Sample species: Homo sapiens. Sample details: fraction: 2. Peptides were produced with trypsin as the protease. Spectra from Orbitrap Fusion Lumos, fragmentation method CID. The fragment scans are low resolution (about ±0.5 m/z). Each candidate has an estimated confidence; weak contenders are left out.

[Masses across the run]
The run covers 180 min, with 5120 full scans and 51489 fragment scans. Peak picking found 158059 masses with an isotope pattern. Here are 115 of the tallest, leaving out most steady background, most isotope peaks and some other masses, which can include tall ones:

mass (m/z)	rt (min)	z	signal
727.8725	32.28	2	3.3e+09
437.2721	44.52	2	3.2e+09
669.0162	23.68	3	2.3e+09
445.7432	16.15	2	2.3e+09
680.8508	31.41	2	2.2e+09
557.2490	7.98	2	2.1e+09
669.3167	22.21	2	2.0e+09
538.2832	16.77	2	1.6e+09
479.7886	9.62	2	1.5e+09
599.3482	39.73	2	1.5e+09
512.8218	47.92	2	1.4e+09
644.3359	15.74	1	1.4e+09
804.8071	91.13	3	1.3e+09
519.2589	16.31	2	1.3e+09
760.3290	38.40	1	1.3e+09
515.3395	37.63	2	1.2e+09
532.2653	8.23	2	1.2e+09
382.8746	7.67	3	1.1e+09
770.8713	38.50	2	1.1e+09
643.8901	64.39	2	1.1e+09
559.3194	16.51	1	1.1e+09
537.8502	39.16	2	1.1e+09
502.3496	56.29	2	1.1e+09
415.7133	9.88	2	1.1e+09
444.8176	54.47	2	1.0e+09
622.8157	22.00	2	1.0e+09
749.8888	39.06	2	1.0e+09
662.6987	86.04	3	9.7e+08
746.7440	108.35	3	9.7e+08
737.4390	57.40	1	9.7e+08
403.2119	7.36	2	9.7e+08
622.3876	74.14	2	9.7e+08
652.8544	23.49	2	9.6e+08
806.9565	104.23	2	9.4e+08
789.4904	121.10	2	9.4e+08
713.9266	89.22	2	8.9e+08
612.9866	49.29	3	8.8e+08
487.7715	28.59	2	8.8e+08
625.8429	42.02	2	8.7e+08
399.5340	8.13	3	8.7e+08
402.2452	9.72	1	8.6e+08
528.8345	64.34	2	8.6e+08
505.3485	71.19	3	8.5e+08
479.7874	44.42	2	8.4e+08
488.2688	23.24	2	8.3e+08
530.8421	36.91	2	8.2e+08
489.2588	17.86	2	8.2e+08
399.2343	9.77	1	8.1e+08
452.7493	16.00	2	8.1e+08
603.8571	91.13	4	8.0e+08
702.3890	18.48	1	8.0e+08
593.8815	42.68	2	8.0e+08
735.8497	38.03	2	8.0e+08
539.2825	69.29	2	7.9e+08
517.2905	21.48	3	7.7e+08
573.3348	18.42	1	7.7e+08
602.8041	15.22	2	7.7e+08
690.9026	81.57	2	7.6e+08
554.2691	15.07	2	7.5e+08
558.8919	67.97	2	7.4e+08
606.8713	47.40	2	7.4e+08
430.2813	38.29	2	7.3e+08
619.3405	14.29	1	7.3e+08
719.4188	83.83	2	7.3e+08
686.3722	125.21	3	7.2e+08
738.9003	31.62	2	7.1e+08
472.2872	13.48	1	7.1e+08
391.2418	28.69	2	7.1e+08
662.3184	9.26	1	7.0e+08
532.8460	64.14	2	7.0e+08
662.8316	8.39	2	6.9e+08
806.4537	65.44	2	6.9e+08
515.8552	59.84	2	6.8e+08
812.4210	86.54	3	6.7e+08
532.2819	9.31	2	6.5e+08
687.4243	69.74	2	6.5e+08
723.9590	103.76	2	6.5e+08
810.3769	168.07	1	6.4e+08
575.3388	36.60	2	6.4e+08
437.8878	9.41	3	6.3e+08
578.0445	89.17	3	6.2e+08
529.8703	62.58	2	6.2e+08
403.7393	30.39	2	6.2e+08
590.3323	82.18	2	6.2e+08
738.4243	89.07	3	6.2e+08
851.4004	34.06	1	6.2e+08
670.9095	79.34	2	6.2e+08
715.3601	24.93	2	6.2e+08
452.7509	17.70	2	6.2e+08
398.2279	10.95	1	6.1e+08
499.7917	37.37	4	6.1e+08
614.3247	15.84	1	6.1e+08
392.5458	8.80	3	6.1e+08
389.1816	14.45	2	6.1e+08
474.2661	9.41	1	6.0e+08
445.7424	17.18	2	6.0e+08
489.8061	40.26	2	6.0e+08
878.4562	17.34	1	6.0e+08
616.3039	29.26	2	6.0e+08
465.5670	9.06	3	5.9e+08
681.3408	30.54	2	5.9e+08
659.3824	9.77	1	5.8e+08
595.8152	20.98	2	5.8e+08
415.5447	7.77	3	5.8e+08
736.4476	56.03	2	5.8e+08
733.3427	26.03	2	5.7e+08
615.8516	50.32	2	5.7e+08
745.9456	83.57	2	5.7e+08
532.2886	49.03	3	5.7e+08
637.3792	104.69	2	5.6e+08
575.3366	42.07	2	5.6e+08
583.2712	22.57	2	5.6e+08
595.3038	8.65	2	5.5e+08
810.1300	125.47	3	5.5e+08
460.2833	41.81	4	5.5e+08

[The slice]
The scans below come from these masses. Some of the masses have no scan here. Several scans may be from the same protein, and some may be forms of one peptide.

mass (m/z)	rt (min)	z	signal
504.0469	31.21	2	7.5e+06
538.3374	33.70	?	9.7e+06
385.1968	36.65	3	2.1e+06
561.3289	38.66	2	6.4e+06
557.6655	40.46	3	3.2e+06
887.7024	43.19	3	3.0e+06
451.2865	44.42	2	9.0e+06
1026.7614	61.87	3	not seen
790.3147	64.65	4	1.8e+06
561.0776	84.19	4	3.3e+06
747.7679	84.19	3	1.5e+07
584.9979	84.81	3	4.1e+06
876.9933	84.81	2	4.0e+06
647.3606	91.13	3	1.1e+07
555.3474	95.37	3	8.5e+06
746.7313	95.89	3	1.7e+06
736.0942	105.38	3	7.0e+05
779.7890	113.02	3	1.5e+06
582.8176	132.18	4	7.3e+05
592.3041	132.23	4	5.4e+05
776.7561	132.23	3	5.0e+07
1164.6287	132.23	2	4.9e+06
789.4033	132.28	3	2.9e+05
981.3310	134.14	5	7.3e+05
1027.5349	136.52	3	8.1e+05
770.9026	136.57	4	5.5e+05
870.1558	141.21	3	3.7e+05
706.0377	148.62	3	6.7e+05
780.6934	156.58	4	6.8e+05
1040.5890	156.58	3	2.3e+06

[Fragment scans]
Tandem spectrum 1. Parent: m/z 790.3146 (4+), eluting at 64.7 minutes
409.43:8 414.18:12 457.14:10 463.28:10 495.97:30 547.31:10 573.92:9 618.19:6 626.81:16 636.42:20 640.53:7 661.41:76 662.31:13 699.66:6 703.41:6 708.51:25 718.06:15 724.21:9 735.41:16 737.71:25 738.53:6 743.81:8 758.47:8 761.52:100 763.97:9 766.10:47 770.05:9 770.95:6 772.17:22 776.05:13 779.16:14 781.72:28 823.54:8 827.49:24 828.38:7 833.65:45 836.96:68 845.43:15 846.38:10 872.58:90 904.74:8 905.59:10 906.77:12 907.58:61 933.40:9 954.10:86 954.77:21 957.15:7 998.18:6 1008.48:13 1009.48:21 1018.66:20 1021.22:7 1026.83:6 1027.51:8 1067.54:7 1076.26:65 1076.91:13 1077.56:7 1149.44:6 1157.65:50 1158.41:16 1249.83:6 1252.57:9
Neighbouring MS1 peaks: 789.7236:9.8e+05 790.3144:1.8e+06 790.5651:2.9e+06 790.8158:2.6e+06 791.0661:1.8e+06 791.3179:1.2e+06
Putative peptide: [TMT6plex]-EGMNPSYDEYADSDEDQHDAY[Phospho]LER [75%]; [TMT6plex]-EGMNPSYDEYADS[Phospho]DEDQHDAYLER [20%]
Protein: FACT complex subunit SSRP1 (SSRP1, Q08945)
Assigned peaks for the leading candidate: 872.58 [y14 2+], 954.10 [y15 2+], 661.41 [b4], 836.96 [y13 2+], 1076.26 [y17 2+], 1157.65 [y18 2+], 833.65 [y20 3+], 827.49 [b6-H2O or y20-H2O 3+], 772.17 [y18 3+], 1009.48 [y16-H2O 2+], 1018.66 [y16 2+], 636.42 [y15 3+], 845.43 [b6], 779.16 [y12 2+], 662.31 [b4 iso1], 1008.48 [b7], 547.31 [b3], 1252.57 [b9], 758.47 [b5]

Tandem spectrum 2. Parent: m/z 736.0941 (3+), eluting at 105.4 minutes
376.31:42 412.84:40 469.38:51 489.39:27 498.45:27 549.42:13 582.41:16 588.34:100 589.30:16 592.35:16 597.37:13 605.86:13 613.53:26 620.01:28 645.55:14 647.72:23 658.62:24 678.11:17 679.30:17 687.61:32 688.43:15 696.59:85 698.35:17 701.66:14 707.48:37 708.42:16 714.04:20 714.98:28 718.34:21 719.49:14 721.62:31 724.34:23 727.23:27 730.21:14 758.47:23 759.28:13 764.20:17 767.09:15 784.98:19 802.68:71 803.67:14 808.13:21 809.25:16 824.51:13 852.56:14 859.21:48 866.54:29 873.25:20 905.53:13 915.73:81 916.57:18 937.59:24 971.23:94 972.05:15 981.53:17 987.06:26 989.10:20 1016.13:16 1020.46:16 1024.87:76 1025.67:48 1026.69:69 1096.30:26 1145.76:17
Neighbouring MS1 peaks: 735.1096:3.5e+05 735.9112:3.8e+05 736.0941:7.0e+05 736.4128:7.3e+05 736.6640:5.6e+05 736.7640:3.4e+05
Putative peptide: [TMT6plex]-FSQFLETEYK[TMT6plex]VK[TMT6plex] [90%]
Protein: Glycogen phosphorylase, liver form (PYGL, P06737)
Assigned peaks: 915.73 [y11 2+], 376.31 [y1], 687.61 [b9 2+], 866.54 [b10 2+], 498.45 [y4 2+], 613.53 [y6 2+], 808.13 [y9 2+], 678.11 [y7 2+], 981.53 [b6], 592.35 [b3], 852.56 [b5], 730.21 [precursor-H2O 3+]

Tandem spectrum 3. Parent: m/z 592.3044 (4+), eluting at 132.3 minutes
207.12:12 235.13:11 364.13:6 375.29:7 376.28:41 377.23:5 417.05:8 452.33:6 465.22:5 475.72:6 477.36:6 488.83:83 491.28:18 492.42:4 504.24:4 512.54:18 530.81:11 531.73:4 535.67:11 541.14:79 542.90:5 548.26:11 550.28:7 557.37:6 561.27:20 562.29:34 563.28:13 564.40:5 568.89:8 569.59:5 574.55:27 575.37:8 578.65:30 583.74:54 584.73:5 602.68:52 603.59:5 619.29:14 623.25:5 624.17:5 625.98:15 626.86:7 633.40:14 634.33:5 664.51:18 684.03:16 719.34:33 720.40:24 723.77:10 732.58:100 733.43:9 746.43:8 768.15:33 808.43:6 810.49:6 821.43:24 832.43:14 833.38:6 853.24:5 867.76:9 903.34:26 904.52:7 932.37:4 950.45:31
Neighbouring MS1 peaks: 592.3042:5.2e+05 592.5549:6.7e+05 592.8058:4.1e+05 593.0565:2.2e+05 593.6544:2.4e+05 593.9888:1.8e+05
Putative peptide: [TMT6plex]-ESDTGLAPPALWDLAADK[TMT6plex] with a calcium ion in place of two protons (+37.947 Da); the site is not settled [90%]
Protein: 26S proteasome regulatory subunit 7 (PSMC2, P35998)
Assigned peaks: 732.58 [y11 2+], 376.28 [y1], 562.29 [y3], 719.34 [b5], 768.15 [y12 2+], 561.27 [b3], 491.28 [y2], 684.03 [y10 2+], 633.40 [y4], 832.43 [b6], 563.28 [y3 iso1], 867.76 [b14 2+], 746.43 [y5], 833.38 [b6 iso1], 377.23 [y1 iso1], 492.42 [y2 iso1]

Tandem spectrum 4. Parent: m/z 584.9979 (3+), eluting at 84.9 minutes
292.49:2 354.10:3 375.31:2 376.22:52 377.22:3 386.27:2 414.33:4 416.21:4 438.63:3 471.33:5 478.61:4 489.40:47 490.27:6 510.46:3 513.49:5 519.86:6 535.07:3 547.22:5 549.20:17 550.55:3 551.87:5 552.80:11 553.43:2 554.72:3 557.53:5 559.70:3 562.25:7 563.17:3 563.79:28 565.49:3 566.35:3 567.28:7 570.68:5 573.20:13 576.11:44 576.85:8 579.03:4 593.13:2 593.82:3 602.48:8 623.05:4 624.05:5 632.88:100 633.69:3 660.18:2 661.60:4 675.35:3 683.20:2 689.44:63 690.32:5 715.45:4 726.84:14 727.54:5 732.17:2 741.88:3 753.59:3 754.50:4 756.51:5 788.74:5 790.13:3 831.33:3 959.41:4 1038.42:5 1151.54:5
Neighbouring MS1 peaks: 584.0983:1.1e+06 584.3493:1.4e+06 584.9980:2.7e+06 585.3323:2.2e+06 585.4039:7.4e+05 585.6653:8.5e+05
Putative peptide: [TMT6plex]-EMSGSTSELLIK[TMT6plex] [99%]
Protein: E3 ubiquitin-protein ligase RAD18 (RAD18, Q9NS91)
Assigned peaks: 689.44 [b11 2+], 376.22 [y1], 489.40 [y2], 576.11 [b9 2+], 549.20 [a3], 602.48 [y3], 1038.42 [b8], 1151.54 [b9], 471.33 [y2-H2O], 715.45 [y4], 377.22 [y1 iso1]

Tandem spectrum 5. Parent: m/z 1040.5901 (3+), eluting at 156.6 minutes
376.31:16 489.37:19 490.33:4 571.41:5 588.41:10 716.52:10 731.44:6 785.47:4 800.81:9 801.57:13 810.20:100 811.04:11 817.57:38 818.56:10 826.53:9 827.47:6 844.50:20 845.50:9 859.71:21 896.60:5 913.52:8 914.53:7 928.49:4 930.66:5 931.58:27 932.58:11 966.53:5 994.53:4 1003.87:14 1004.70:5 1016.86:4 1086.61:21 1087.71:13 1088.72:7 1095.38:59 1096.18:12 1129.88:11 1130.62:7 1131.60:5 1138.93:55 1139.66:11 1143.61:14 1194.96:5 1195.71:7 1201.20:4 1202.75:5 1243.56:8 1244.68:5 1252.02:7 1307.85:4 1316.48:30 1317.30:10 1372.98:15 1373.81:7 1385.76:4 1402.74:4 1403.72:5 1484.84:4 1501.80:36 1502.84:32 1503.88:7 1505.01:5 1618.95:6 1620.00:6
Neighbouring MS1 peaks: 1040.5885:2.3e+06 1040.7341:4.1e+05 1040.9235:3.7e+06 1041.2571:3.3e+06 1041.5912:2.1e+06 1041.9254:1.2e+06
Putative peptide: TFQLQLLSPSSSIVPAFNTGTITQVIK[TMT6plex] [99%]
Protein: AP-1 complex subunit gamma-1 (AP1G1, O43747)
Assigned peaks: 810.20 [y13 2+], 1095.38 [y19 2+], 1138.93 [y20 2+], 817.57 [y5], 1501.80 [b14], 1502.84 [b14 iso1], 1316.48 [b25 2+], 931.58 [b8], 859.71 [y14 2+], 844.50 [b7], 489.37 [y2], 376.31 [y1], 1372.98 [b26 2+], 1143.61 [b22-H2O 2+ or b22-NH3 2+], 1129.88 [y20-H2O 2+], 932.58 [b8 iso1], 588.41 [y3], 818.56 [y5 iso1], 716.52 [y4], 826.53 [b7-H2O or b16-H2O 2+], 845.50 [b7 iso1], 913.52 [b8-H2O], 1252.02 [y22 2+], 1618.95 [y13], 731.44 [b6], 1620.00 [y13 iso1], 930.66 [y6], 571.41 [y3-NH3], 1385.76 [b13-NH3], 1484.84 [b14-NH3], 1402.74 [b13]

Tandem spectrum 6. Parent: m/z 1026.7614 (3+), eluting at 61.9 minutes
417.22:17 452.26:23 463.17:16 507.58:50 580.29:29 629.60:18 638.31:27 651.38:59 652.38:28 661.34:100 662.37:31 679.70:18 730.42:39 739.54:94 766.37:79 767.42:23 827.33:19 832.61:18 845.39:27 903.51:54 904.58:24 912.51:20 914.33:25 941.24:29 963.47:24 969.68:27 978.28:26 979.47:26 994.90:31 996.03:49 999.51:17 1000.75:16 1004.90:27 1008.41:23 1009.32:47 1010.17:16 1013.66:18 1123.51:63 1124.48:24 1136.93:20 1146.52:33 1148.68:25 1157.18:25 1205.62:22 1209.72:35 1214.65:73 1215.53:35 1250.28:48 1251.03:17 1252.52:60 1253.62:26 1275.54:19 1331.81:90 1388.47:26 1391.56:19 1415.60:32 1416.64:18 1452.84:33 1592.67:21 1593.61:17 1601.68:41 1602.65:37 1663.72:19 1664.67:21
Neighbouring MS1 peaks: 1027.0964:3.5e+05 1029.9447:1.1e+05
Putative peptide: [TMT6plex]-EGMNPSYDEYADSDEDQHDAYLER [99%]
Protein: FACT complex subunit SSRP1 (SSRP1, Q08945)
Assigned peaks: 661.34 [b4], 739.54 [y12 2+], 1331.81 [b21 2+ or y22 2+], 766.37 [y6], 1214.65 [b19 2+], 1123.51 [b8], 1252.52 [b9], 651.38 [y5], 903.51 [y7], 1250.28 [b20 2+], 1601.68 [b12], 730.42 [a5 or y12-H2O 2+], 1602.65 [b12 iso1], 1209.72 [y20 2+], 1146.52 [y9], 1452.84 [b23 2+], 1415.60 [b10], 662.37 [b4 iso1], 580.29 [y4], 652.38 [y5 iso1], 638.31 [y10 2+], 845.39 [b6], 1388.47 [b22 2+], 978.28 [y16 2+], 1253.62 [b9 iso1], 1157.18 [b18 2+], 914.33 [y15 2+], 1124.48 [b8 iso1], 904.58 [y7 iso1], 452.26 [y7 2+], 767.42 [y6 iso1], 1008.41 [b7], 1205.62 [b19-H2O 2+], 1592.67 [y13], 1664.67 [y14 iso1], 1663.72 [y14], 827.33 [b6-H2O], 1275.54 [y10], 832.61 [y14 2+], 1416.64 [b10 iso1], 417.22 [y3], 1593.61 [y13 iso1]

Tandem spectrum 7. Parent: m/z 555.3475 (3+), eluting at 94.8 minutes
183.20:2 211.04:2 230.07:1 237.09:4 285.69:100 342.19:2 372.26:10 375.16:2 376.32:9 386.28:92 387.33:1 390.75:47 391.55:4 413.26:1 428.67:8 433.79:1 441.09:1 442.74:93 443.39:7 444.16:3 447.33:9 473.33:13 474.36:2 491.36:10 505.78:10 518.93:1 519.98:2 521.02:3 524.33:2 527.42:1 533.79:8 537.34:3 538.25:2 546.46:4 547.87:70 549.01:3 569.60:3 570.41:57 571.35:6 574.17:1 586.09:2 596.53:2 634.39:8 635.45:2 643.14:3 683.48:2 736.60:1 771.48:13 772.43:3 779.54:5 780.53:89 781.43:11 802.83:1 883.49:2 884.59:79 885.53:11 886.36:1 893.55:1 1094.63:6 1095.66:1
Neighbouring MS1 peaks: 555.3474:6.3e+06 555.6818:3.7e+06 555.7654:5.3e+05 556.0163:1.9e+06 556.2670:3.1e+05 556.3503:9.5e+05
Putative peptide: [TMT6plex]-YQIHIPLPPK[TMT6plex] [99%]
Protein: 26S proteasome regulatory subunit 7 (PSMC2, P35998)
Assigned peaks: 285.69 [y3 2+], 442.74 [b5 2+], 386.28 [b4 2+], 780.53 [y5], 884.59 [b5], 547.87 [b7 2+], 570.41 [y3], 390.75 [y5 2+], 473.33 [y2], 771.48 [b4], 885.53 [b5 iso1], 781.43 [y5 iso1], 491.36 [b6 2+], 447.33 [y6 2+], 376.32 [y1], 634.39 [b3], 571.35 [y3 iso1], 1094.63 [b7], 237.09 [y2 2+], 772.43 [b4 iso1], 683.48 [y4], 596.53 [b8 2+], 635.45 [b3 iso1], 474.36 [y2 iso1], 1095.66 [b7 iso1]

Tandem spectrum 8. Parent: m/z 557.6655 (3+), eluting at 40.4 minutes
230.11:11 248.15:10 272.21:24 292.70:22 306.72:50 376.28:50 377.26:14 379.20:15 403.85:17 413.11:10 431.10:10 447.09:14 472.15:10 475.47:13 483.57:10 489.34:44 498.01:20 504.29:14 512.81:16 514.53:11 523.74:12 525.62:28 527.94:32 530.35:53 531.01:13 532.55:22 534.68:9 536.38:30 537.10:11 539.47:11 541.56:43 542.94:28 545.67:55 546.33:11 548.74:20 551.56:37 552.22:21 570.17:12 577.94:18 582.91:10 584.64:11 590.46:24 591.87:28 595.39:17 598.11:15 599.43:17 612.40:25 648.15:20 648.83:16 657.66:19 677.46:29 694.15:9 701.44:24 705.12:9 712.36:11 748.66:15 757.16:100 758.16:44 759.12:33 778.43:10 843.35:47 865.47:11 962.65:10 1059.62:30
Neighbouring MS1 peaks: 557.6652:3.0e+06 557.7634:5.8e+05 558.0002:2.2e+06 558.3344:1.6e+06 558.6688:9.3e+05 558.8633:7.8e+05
Putative peptide: [TMT6plex]-RPEPPSTSTLK[TMT6plex] [99%]
Protein: E3 ubiquitin-protein ligase RAD18 (RAD18, Q9NS91)
Assigned peaks: 530.35 [y8 2+], 306.72 [b3 2+], 376.28 [y1], 489.34 [y2], 541.56 [b8 2+], 1059.62 [y8], 677.46 [y4], 591.87 [b9 2+], 612.40 [b3], 590.46 [y3], 498.01 [b7 2+], 403.85 [b5 2+], 648.83 [b10 2+], 377.26 [y1 iso1], 865.47 [y6], 582.91 [b9-H2O 2+], 778.43 [y5], 962.65 [y7]

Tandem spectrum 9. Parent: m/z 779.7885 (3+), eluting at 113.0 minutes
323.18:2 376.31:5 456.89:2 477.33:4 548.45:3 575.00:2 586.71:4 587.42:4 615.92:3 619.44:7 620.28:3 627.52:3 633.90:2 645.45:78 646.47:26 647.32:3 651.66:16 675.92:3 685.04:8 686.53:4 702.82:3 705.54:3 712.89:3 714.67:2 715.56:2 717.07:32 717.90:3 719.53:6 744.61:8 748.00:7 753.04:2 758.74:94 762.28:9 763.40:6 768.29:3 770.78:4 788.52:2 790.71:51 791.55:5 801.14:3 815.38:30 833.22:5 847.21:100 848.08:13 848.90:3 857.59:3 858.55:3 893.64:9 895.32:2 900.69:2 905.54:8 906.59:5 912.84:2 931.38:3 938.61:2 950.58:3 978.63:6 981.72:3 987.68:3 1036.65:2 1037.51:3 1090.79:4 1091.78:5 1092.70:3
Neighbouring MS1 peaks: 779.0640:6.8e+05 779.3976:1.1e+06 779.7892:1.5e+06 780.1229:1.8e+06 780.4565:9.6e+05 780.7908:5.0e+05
Putative peptide: [TMT6plex]-K[TMT6plex]VPELM[Oxidation]EMFLPATK[TMT6plex] [99%]
Protein: AP-1 complex subunit gamma-1 (AP1G1, O43747)
Assigned peaks: 847.21 [b10 2+], 758.74 [y5], 645.45 [y4], 790.71 [b9 2+], 717.07 [b8 2+], 646.47 [y4 iso1], 651.66 [b7 2+], 905.54 [y6], 376.31 [y1], 906.59 [y6 iso1], 477.33 [y2], 686.53 [b2], 587.42 [b1], 548.45 [y3], 1036.65 [y7]

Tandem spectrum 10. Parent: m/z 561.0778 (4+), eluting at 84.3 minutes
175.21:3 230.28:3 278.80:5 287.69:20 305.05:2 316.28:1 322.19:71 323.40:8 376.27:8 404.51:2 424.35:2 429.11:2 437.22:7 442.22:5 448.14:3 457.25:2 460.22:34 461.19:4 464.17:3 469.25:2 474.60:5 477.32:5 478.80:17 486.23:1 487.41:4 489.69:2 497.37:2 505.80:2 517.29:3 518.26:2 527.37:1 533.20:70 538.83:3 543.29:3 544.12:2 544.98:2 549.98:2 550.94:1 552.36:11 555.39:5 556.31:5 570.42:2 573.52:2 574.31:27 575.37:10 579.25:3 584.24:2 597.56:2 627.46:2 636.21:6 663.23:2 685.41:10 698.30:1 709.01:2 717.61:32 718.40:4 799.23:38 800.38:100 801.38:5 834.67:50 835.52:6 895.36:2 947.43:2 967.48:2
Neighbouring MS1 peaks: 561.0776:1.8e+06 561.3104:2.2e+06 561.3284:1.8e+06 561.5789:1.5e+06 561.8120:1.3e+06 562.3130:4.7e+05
Putative peptide: [TMT6plex]-VNK[TMT6plex]PMELYYAPTK[TMT6plex] [99%]
Protein: E3 ubiquitin-protein ligase RING2 (RNF2, Q99496)
Assigned peaks: 800.38 [b3], 834.67 [b10 2+], 799.23 [b9 2+], 460.22 [y2-NH3], 717.61 [b8 2+], 574.31 [y3], 287.69 [y3 2+], 575.37 [y3 iso1], 376.27 [y1], 556.31 [y3-H2O], 477.32 [y2], 801.38 [b3 iso1], 461.19 [y2-NH3 iso1], 579.25 [b6 2+]

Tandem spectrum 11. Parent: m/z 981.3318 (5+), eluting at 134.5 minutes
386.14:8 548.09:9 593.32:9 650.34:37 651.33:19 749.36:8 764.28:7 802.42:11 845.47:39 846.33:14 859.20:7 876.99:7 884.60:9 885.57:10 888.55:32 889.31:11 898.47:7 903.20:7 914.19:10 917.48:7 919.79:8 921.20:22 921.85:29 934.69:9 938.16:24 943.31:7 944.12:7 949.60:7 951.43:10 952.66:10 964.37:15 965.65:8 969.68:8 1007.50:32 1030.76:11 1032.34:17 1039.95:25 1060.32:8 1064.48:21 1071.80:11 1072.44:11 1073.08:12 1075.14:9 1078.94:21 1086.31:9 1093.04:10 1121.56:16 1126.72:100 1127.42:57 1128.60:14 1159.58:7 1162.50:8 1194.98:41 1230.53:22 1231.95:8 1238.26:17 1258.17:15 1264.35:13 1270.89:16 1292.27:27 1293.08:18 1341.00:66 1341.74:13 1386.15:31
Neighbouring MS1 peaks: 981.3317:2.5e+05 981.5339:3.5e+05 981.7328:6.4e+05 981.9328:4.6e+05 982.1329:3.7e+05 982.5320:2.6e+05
Relative to scan 7, the neutral mass is about 3238.60 Da heavier. Shared peaks include scan 7's b4 2+, b5 and b7 2+.
Putative peptide: [TMT6plex]-YQIHIPLPPK[TMT6plex]IDPTVTMMQVEEK[TMT6plex]PDVTYSDVGGC[Carbamidomethyl]K[TMT6plex] [90%]
Protein: 26S proteasome regulatory subunit 7 (PSMC2, P35998)
Assigned peaks: 1126.72 [b23 3+], 845.47 [b18 3+], 650.34 [y4], 1007.50 [b22 3+ or y14 2+], 888.55 [b19 3+], 651.33 [y4 iso1], 1238.26 [y27 3+], 964.37 [b21 3+ or b6-NH3], 1071.80 [y15 2+], 951.43 [y7], 593.32 [y3], 884.60 [b5], 548.09 [b7 2+], 1086.31 [b15 2+], 749.36 [y5], 386.14 [b4 2+]

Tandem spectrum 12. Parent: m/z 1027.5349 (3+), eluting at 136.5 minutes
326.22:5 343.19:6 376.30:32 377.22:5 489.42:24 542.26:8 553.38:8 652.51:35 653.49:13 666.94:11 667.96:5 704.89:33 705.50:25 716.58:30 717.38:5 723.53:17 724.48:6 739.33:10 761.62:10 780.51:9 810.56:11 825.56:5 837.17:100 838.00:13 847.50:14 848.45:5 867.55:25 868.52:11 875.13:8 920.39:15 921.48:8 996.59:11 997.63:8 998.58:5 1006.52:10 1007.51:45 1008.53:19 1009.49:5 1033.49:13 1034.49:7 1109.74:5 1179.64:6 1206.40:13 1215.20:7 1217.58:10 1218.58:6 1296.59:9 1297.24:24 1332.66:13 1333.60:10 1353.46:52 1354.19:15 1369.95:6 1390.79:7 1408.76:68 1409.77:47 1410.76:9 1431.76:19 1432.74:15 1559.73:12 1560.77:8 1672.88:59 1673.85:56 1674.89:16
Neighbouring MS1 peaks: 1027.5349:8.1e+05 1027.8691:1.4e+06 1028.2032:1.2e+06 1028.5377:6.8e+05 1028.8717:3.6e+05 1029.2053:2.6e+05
Putative peptide: [TMT6plex]-IPEDYC[Carbamidomethyl]PLDVQIPSDLEGSAYIK[TMT6plex] [99%]
Protein: Mediator of RNA polymerase II transcription subunit 17 (MED17, Q9NVC6)
Assigned peaks: 837.17 [b12 2+], 1408.76 [y11], 1672.88 [b12], 1673.85 [b12 iso1], 1353.46 [b22 2+], 1409.77 [y11 iso1], 1007.51 [b6], 652.51 [y3], 704.89 [y11 2+], 376.30 [y1], 716.58 [b10 2+], 867.55 [y6], 489.42 [y2], 1431.76 [b10], 1008.53 [b6 iso1], 723.53 [y4], 1432.74 [b10 iso1], 847.50 [b5], 1206.40 [b20-H2O 2+], 653.49 [y3 iso1], 1332.66 [b9], 1559.73 [b11], 996.59 [y7], 868.52 [y6 iso1], 810.56 [y5], 666.94 [b9 2+], 761.62 [y12 2+], 1333.60 [b9 iso1], 1217.58 [b8], 1296.59 [b21 2+], 780.51 [b11 2+], 875.13 [y14 2+], 1560.77 [b11 iso1], 997.63 [y7 iso1], 1390.79 [y11-H2O], 1215.20 [b20 2+], 1179.64 [b19 2+], 724.48 [y4 iso1], 1369.95 [y22 2+], 1218.58 [b8 iso1], 848.45 [b5 iso1], 825.56 [y13 2+], 377.22 [y1 iso1], 1109.74 [y8]

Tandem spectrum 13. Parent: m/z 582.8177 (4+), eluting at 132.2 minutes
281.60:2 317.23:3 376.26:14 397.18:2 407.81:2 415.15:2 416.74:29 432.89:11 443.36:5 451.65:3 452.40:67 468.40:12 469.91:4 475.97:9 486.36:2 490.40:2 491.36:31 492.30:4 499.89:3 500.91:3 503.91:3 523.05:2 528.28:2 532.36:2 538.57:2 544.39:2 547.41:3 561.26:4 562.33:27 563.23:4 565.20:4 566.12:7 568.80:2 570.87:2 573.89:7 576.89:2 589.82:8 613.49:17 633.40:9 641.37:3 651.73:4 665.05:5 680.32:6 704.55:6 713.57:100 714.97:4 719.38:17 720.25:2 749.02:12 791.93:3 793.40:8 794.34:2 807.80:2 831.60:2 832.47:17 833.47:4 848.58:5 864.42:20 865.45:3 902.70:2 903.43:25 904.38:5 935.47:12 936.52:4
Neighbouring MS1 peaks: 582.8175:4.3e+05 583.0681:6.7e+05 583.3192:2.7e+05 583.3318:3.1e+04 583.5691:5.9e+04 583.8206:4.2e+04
Against scan 3, the neutral mass is about 37.95 Da lighter. The peaks in common include that scan's b3, b5, b6, y1, y2, y3 and y4. Shifted by that mass, divided by the ion's charge: scan 3's y11 2+ to 713.57, y12 2+ to 749.02.
Putative peptide: [TMT6plex]-ESDTGLAPPALWDLAADK[TMT6plex] [99%]
Protein: 26S proteasome regulatory subunit 7 (PSMC2, P35998)
Assigned peaks: 713.57 [y11 2+], 452.40 [b7 2+], 491.36 [y2], 416.74 [b6 2+], 562.33 [y3], 903.43 [b7], 832.47 [b6], 719.38 [b5], 376.26 [y1], 749.02 [y12 2+], 633.40 [y4], 904.38 [b7 iso1], 561.26 [b3], 563.23 [y3 iso1], 833.47 [b6 iso1], 492.30 [y2 iso1], 791.93 [b13 2+], 641.37 [b11 2+], 720.25 [b5 iso1], 544.39 [y3-H2O]

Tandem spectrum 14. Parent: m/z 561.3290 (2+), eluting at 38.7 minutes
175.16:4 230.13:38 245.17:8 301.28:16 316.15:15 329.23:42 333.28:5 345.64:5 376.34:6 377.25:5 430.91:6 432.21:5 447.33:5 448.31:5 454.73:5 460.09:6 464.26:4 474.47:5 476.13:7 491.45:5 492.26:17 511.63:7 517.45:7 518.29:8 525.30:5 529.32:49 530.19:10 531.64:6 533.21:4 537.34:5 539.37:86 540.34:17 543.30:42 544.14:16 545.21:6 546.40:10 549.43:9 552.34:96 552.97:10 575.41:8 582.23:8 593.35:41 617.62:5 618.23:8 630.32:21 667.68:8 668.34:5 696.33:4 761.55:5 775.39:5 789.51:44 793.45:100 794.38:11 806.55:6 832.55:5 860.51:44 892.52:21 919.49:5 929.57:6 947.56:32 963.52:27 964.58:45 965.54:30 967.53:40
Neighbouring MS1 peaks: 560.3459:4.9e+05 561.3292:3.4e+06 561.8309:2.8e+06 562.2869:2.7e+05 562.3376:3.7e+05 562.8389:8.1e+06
Putative peptide: [TMT6plex]-VYTPVASR [99%]
Protein: E3 ubiquitin-protein ligase RAD18 (RAD18, Q9NS91)
Assigned peaks: 793.45 [y7], 552.34 [precursor-H2O 2+], 529.32 [y5], 860.51 [b6], 789.51 [b5], 329.23 [b1], 593.35 [b3], 947.56 [b7], 630.32 [y6], 492.26 [b2], 301.28 [a1], 316.15 [y3-NH3 or y6 2+], 794.38 [y7 iso1], 530.19 [y5 iso1], 575.41 [b3-H2O], 245.17 [y2-NH3], 929.57 [b7-H2O], 761.55 [a5], 832.55 [a6], 775.39 [y7-H2O], 333.28 [y3], 432.21 [y4], 464.26 [a2], 175.16 [y1]

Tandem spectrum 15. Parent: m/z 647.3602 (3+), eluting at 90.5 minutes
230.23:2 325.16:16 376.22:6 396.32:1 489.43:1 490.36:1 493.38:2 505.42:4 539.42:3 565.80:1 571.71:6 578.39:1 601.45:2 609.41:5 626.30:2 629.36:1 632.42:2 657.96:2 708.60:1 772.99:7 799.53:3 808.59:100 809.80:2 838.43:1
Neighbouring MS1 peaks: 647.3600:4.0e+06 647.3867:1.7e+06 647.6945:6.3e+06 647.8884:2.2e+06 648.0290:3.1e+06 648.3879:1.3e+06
Putative peptide: not identified

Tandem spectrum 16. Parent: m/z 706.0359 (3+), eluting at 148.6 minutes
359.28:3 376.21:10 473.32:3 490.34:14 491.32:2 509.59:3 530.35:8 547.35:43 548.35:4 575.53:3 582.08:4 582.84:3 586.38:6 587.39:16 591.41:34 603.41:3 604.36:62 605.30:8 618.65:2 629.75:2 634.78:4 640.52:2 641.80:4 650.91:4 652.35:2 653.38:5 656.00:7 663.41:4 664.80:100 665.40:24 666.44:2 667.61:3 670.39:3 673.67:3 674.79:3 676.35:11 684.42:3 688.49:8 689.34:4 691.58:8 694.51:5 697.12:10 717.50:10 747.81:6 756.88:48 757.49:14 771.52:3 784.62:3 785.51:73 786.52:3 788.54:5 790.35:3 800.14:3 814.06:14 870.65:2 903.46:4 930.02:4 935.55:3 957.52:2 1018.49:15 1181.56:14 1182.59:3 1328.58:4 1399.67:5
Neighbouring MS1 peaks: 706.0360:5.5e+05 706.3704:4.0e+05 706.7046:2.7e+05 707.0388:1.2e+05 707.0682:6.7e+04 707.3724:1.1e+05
Putative peptide: [TMT6plex]-EMNWLDYFALGGNK[TMT6plex] [99%]
Protein: Borealin (CDCA8, Q53HL2)
Assigned peaks: 664.80 [b8 2+], 785.51 [b11 2+], 604.36 [y4], 756.88 [y11 2+ or b10 2+], 547.35 [y3], 591.41 [b7 2+], 587.39 [y4-NH3], 1018.49 [b6], 490.34 [y2], 1181.56 [b7], 814.06 [y12 2+ or b12 2+], 717.50 [y5], 376.21 [y1], 691.58 [b9-H2O 2+], 530.35 [y3-NH3], 605.30 [y4 iso1], 1399.67 [b9], 788.54 [y6], 903.46 [b5], 1328.58 [b8], 548.35 [y3 iso1], 790.35 [b4], 1182.59 [b7 iso1], 771.52 [y6-NH3], 935.55 [y7], 491.32 [y2 iso1]

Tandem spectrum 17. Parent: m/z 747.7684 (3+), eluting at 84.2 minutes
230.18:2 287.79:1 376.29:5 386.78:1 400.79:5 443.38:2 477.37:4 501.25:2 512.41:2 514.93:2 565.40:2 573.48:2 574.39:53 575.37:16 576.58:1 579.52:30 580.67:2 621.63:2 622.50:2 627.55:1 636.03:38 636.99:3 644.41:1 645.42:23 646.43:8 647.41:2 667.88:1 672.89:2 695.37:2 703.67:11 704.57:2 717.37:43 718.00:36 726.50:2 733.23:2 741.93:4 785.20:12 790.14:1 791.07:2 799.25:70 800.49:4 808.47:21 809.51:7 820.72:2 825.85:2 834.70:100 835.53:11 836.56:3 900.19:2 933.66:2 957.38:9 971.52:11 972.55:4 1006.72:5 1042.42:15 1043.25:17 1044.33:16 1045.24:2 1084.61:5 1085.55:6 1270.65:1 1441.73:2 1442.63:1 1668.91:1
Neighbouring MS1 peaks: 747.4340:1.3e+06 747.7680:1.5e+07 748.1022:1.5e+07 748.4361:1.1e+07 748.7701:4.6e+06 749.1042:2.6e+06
The same neutral mass as scan 10, in a different charge state and at about the same time. Shared peaks include that scan's b6 2+, b8 2+, b9 2+, b10 2+, y1, y2 and y3.
Putative peptide: [TMT6plex]-VNK[TMT6plex]PMELYYAPTK[TMT6plex] [99%]
Protein: E3 ubiquitin-protein ligase RING2 (RNF2, Q99496)
Assigned peaks: 834.70 [b10 2+], 799.25 [b9 2+], 574.39 [y3], 717.37 [b8 2+], 636.03 [b7 2+], 579.52 [b6 2+], 645.42 [y4], 808.47 [y5], 575.37 [y3 iso1], 971.52 [y6], 957.38 [y12 2+], 646.43 [y4 iso1], 809.51 [y5 iso1], 1084.61 [y7], 400.79 [b3 2+], 376.29 [y1], 972.55 [y6 iso1], 741.93 [precursor-H2O 3+], 477.37 [y2], 933.66 [b12 2+], 514.93 [b5 2+], 1441.73 [y10], 900.19 [y11 2+], 1442.63 [y10 iso1]

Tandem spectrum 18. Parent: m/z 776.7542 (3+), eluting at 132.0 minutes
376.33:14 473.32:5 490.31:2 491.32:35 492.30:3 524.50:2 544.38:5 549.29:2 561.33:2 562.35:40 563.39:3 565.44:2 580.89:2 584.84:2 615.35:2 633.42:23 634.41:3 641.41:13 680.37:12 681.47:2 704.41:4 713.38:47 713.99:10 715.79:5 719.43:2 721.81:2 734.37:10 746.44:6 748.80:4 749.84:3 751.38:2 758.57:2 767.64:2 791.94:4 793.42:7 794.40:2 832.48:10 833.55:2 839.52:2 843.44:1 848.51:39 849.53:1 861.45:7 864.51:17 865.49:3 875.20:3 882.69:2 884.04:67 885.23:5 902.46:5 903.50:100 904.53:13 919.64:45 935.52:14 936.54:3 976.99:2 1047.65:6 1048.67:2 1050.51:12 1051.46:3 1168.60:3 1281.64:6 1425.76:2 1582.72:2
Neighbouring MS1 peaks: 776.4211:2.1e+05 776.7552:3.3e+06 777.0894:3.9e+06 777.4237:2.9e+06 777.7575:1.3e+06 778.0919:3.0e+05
Same neutral mass as scan 13, in a different charge state and at about the same time. Shared peaks include that scan's b11 2+, b13 2+, y1, y2, y3, y4, y11 2+ and y12 2+.
Putative peptide: [TMT6plex]-ESDTGLAPPALWDLAADK[TMT6plex] [99%]
Protein: 26S proteasome regulatory subunit 7 (PSMC2, P35998)
Assigned peaks: 903.50 [b7], 884.04 [b15 2+], 713.38 [y11 2+], 919.64 [b16 2+], 562.35 [y3], 848.51 [b14 2+], 491.32 [y2], 633.42 [y4], 376.33 [y1], 904.53 [b7 iso1], 641.41 [b11 2+], 734.37 [b12 2+], 832.48 [b6], 861.45 [y6], 1281.64 [b11], 1047.65 [y7], 746.44 [y5], 544.38 [y3-H2O], 473.32 [y2-H2O], 791.94 [b13 2+], 748.80 [y12 2+], 704.41 [y11-H2O 2+], 1168.60 [b10], 634.41 [y4 iso1], 563.39 [y3 iso1], 492.30 [y2 iso1], 1425.76 [y11], 584.84 [b10 2+], 561.33 [b3], 615.35 [y4-H2O], 833.55 [b6 iso1], 1048.67 [y7 iso1]

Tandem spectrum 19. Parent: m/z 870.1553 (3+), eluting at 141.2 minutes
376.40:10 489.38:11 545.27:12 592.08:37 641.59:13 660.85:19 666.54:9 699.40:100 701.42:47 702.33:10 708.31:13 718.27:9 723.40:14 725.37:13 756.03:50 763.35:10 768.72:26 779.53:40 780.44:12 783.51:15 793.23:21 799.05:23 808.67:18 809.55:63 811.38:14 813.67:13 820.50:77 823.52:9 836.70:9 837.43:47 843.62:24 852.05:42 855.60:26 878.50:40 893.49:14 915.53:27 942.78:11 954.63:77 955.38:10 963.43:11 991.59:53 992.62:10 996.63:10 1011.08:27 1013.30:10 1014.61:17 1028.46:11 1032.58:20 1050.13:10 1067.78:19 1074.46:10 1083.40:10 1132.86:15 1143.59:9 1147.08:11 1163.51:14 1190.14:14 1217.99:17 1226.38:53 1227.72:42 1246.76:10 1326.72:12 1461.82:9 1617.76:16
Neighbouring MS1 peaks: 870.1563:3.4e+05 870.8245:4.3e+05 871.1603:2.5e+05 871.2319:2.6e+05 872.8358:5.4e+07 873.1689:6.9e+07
Putative peptide: [TMT6plex]-DTVYAVIPAEK[TMT6plex]FDLIWNR [99%]
Protein: ATP synthase mitochondrial F1 complex assembly factor 1 (ATPAF1, Q5TC12)
Assigned peaks: 954.63 [b13 2+], 809.55 [y11 2+], 991.59 [b7], 701.42 [y5], 779.53 [b5], 878.50 [b6], 915.53 [y13 2+], 1011.08 [b14 2+], 1032.58 [y15 2+], 1067.78 [b15 2+], 1217.99 [b17 2+], 1617.76 [y11], 1132.86 [y17 2+], 725.37 [y9 2+], 708.31 [b4], 780.44 [b5 iso1], 545.27 [b3], 963.43 [y7], 992.62 [b7 iso1], 702.33 [y5 iso1], 823.52 [b11 2+]

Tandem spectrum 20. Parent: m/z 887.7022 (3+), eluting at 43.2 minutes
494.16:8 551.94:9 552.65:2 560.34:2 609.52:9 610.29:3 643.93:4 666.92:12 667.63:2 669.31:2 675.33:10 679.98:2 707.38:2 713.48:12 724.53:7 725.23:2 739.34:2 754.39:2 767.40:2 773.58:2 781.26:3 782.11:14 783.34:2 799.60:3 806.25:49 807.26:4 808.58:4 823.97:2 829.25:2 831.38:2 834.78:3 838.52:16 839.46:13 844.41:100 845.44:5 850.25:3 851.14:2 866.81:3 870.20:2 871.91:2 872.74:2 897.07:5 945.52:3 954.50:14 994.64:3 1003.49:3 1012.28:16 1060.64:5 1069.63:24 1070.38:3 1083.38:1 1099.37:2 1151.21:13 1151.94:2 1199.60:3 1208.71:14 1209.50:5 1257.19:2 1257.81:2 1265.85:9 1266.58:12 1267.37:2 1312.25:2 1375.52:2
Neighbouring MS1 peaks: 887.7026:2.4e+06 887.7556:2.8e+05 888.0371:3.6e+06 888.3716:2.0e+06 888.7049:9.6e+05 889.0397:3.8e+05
Putative peptide: [TMT6plex]-K[TMT6plex]REDDDDDDDDDDDYDNL [99%]
Protein: Transcription initiation factor TFIID subunit 9 (TAF9, Q16594)
Assigned peaks: 844.41 [a3 or b17 3+], 806.25 [b16 3+], 1069.63 [b14 2+], 1012.28 [b13 2+], 1208.71 [b16 2+], 782.11 [b9 2+], 954.50 [b12 2+], 1151.21 [b15 2+], 666.92 [b7 2+], 713.48 [b14 3+], 675.33 [b13 3+], 609.52 [b6 2+], 1265.85 [b17 2+], 551.94 [b5 2+], 494.16 [b4 2+], 724.53 [b8 2+], 897.07 [b11 2+], 945.52 [b12-H2O 2+], 1099.37 [y9], 872.74 [b3]

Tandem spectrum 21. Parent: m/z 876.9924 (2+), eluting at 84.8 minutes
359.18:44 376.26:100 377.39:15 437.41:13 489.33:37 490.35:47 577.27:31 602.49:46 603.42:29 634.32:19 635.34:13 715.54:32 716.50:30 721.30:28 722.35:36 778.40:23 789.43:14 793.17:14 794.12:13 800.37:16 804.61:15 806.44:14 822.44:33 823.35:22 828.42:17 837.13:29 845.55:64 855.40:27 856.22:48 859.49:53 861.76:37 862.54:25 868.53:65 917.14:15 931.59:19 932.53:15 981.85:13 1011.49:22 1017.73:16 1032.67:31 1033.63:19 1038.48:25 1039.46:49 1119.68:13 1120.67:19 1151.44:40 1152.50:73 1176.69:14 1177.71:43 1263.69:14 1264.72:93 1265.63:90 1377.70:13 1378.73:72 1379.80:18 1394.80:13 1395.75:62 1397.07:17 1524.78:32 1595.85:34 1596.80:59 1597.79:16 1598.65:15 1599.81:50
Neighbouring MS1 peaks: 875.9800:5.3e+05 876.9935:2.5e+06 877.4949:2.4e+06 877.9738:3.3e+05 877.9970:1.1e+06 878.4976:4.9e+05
Same neutral mass as scan 4, at another charge and at about the same time. Shared peaks include that scan's b8, b9, y1, y2, y3 and y4.
Putative peptide: [TMT6plex]-EMSGSTSELLIK[TMT6plex] [99%]
Protein: E3 ubiquitin-protein ligase RAD18 (RAD18, Q9NS91)
Assigned peaks: 376.26 [y1], 1264.72 [b10], 1265.63 [b10 iso1], 490.35 [b2], 602.49 [y3], 359.18 [b1], 1151.44 [b9], 489.33 [y2], 822.44 [b6], 715.54 [y4], 577.27 [b3], 1032.67 [y7], 721.30 [b5], 1038.48 [b8], 823.35 [b6 iso1], 1033.63 [y7 iso1], 634.32 [b4], 931.59 [y6], 377.39 [y1 iso1], 1263.69 [y10], 1176.69 [y9], 1377.70 [b11], 1394.80 [y11], 1119.68 [y8]

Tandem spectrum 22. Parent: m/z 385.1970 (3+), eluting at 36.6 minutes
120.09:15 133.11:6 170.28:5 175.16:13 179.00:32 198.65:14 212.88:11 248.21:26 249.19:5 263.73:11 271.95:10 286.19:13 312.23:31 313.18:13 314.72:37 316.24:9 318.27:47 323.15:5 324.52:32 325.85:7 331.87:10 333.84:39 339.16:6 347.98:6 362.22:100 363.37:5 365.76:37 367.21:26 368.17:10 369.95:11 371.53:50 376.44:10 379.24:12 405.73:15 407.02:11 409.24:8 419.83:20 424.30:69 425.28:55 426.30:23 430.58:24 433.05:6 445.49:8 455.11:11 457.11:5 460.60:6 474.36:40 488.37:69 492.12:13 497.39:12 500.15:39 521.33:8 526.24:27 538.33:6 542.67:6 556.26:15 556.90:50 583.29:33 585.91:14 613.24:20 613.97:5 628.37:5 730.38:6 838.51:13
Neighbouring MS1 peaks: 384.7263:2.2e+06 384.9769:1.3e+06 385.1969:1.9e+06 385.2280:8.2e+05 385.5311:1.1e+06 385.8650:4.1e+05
Putative peptide: [TMT6plex]-GHFGPIHC[Carbamidomethyl] [98%]
Protein: Serine-threonine kinase receptor-associated protein (STRAP, Q9Y3F4)
Assigned peaks: 424.30 [b2], 488.37 [b7 2+], 314.72 [b4 2+], 365.76 [y6 2+], 583.29 [y5], 179.00 [y1], 526.24 [y4], 419.83 [b6 2+], 120.09 [immonium F], 286.19 [b3 2+], 838.51 [b6], 379.24 [precursor-H2O 3+], 263.73 [y4 2+], 212.88 [b2 2+], 316.24 [y2], 730.38 [y6], 628.37 [b4]

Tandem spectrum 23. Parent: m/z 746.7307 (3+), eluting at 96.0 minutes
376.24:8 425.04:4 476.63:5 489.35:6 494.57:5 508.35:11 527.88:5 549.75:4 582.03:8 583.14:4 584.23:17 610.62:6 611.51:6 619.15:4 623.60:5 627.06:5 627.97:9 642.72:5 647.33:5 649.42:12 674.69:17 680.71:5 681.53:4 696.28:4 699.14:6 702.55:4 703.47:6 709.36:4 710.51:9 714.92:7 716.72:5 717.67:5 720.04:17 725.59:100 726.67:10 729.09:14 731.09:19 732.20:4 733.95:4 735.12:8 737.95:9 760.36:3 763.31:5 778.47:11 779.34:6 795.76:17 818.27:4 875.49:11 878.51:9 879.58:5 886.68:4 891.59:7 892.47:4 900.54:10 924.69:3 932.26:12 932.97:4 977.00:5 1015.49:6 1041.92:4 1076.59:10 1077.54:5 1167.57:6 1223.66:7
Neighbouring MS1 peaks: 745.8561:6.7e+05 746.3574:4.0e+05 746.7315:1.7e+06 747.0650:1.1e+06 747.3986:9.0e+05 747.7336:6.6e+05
Putative peptide: [TMT6plex]-M[Oxidation]LGYPAHFGQLEC[Carbamidomethyl]LK[TMT6plex] [99%]
Protein: AP-1 complex subunit gamma-1 (AP1G1, O43747)
Assigned peaks: 731.09 [b11 2+], 674.69 [b10 2+], 795.76 [b12 2+], 649.42 [y3], 932.26 [b14 2+], 778.47 [y4], 508.35 [b7 2+], 1076.59 [y7], 878.51 [b6], 710.51 [b4], 582.03 [b8 2+], 376.24 [y1], 891.59 [y5], 1223.66 [y8], 489.35 [y2], 1015.49 [b7], 779.34 [y4 iso1], 1077.54 [y7 iso1], 879.58 [b6 iso1], 892.47 [y5 iso1]

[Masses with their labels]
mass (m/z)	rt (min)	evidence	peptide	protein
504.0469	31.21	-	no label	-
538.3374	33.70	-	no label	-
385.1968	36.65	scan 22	[TMT6plex]-GHFGPIHC[Carbamidomethyl]	STRAP
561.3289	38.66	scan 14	[TMT6plex]-VYTPVASR	RAD18
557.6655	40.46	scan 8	[TMT6plex]-RPEPPSTSTLK[TMT6plex]	RAD18
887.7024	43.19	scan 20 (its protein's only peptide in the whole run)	[TMT6plex]-K[TMT6plex]REDDDDDDDDDDDYDNL	TAF9 (rests on one peptide)
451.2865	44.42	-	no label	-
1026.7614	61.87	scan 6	[TMT6plex]-EGMNPSYDEYADSDEDQHDAYLER	SSRP1
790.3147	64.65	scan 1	[TMT6plex]-EGMNPSYDEYADSDEDQHDAY[Phospho]LER (site uncertain)	SSRP1
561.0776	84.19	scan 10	[TMT6plex]-VNK[TMT6plex]PMELYYAPTK[TMT6plex]	RNF2
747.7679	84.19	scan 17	[TMT6plex]-VNK[TMT6plex]PMELYYAPTK[TMT6plex]	RNF2
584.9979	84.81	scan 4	[TMT6plex]-EMSGSTSELLIK[TMT6plex]	RAD18
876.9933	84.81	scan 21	[TMT6plex]-EMSGSTSELLIK[TMT6plex]	RAD18
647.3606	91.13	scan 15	no label	-
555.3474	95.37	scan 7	[TMT6plex]-YQIHIPLPPK[TMT6plex]	PSMC2
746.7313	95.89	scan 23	[TMT6plex]-M[Oxidation]LGYPAHFGQLEC[Carbamidomethyl]LK[TMT6plex]	AP1G1
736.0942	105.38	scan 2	[TMT6plex]-FSQFLETEYK[TMT6plex]VK[TMT6plex]	PYGL
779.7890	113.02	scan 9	[TMT6plex]-K[TMT6plex]VPELM[Oxidation]EMFLPATK[TMT6plex]	AP1G1
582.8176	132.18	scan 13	[TMT6plex]-ESDTGLAPPALWDLAADK[TMT6plex]	PSMC2
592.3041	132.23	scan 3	[TMT6plex]-ESDTGLAPPALWDLAADK[TMT6plex] with a calcium ion in place of two protons (+37.947 Da); the site is not settled	PSMC2
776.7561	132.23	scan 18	[TMT6plex]-ESDTGLAPPALWDLAADK[TMT6plex]	PSMC2
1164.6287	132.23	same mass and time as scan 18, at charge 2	[TMT6plex]-ESDTGLAPPALWDLAADK[TMT6plex]	PSMC2
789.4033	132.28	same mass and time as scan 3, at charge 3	[TMT6plex]-ESDTGLAPPALWDLAADK[TMT6plex] with a calcium ion in place of two protons (+37.947 Da); the site is not settled	PSMC2
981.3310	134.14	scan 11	[TMT6plex]-YQIHIPLPPK[TMT6plex]IDPTVTMMQVEEK[TMT6plex]PDVTYSDVGGC[Carbamidomethyl]K[TMT6plex]	PSMC2
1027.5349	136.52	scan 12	[TMT6plex]-IPEDYC[Carbamidomethyl]PLDVQIPSDLEGSAYIK[TMT6plex]	MED17
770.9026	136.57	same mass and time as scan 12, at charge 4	[TMT6plex]-IPEDYC[Carbamidomethyl]PLDVQIPSDLEGSAYIK[TMT6plex]	MED17
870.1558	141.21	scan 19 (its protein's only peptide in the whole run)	[TMT6plex]-DTVYAVIPAEK[TMT6plex]FDLIWNR	ATPAF1 (rests on one peptide)
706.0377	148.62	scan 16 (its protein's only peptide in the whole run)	[TMT6plex]-EMNWLDYFALGGNK[TMT6plex]	CDCA8 (rests on one peptide)
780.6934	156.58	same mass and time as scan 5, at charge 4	TFQLQLLSPSSSIVPAFNTGTITQVIK[TMT6plex]	AP1G1
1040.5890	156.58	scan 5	TFQLQLLSPSSSIVPAFNTGTITQVIK[TMT6plex]	AP1G1

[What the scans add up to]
- Scans 3, 7, 11, 13 and 18: 3 peptides of 26S proteasome regulatory subunit 7 (PSMC2, P35998). These scans cover residues 67-84 and 147-181 of its 433 residues.
- Scans 4, 8, 14 and 21: 3 peptides of E3 ubiquitin-protein ligase RAD18 (RAD18, Q9NS91). These scans cover residues 116-123, 140-151 and 187-197 of its 495 residues.
- Scans 5, 9 and 23: 3 peptides of AP-1 complex subunit gamma-1 (AP1G1, O43747). These scans cover residues 58-72, 167-180 and 757-783 of its 822 residues.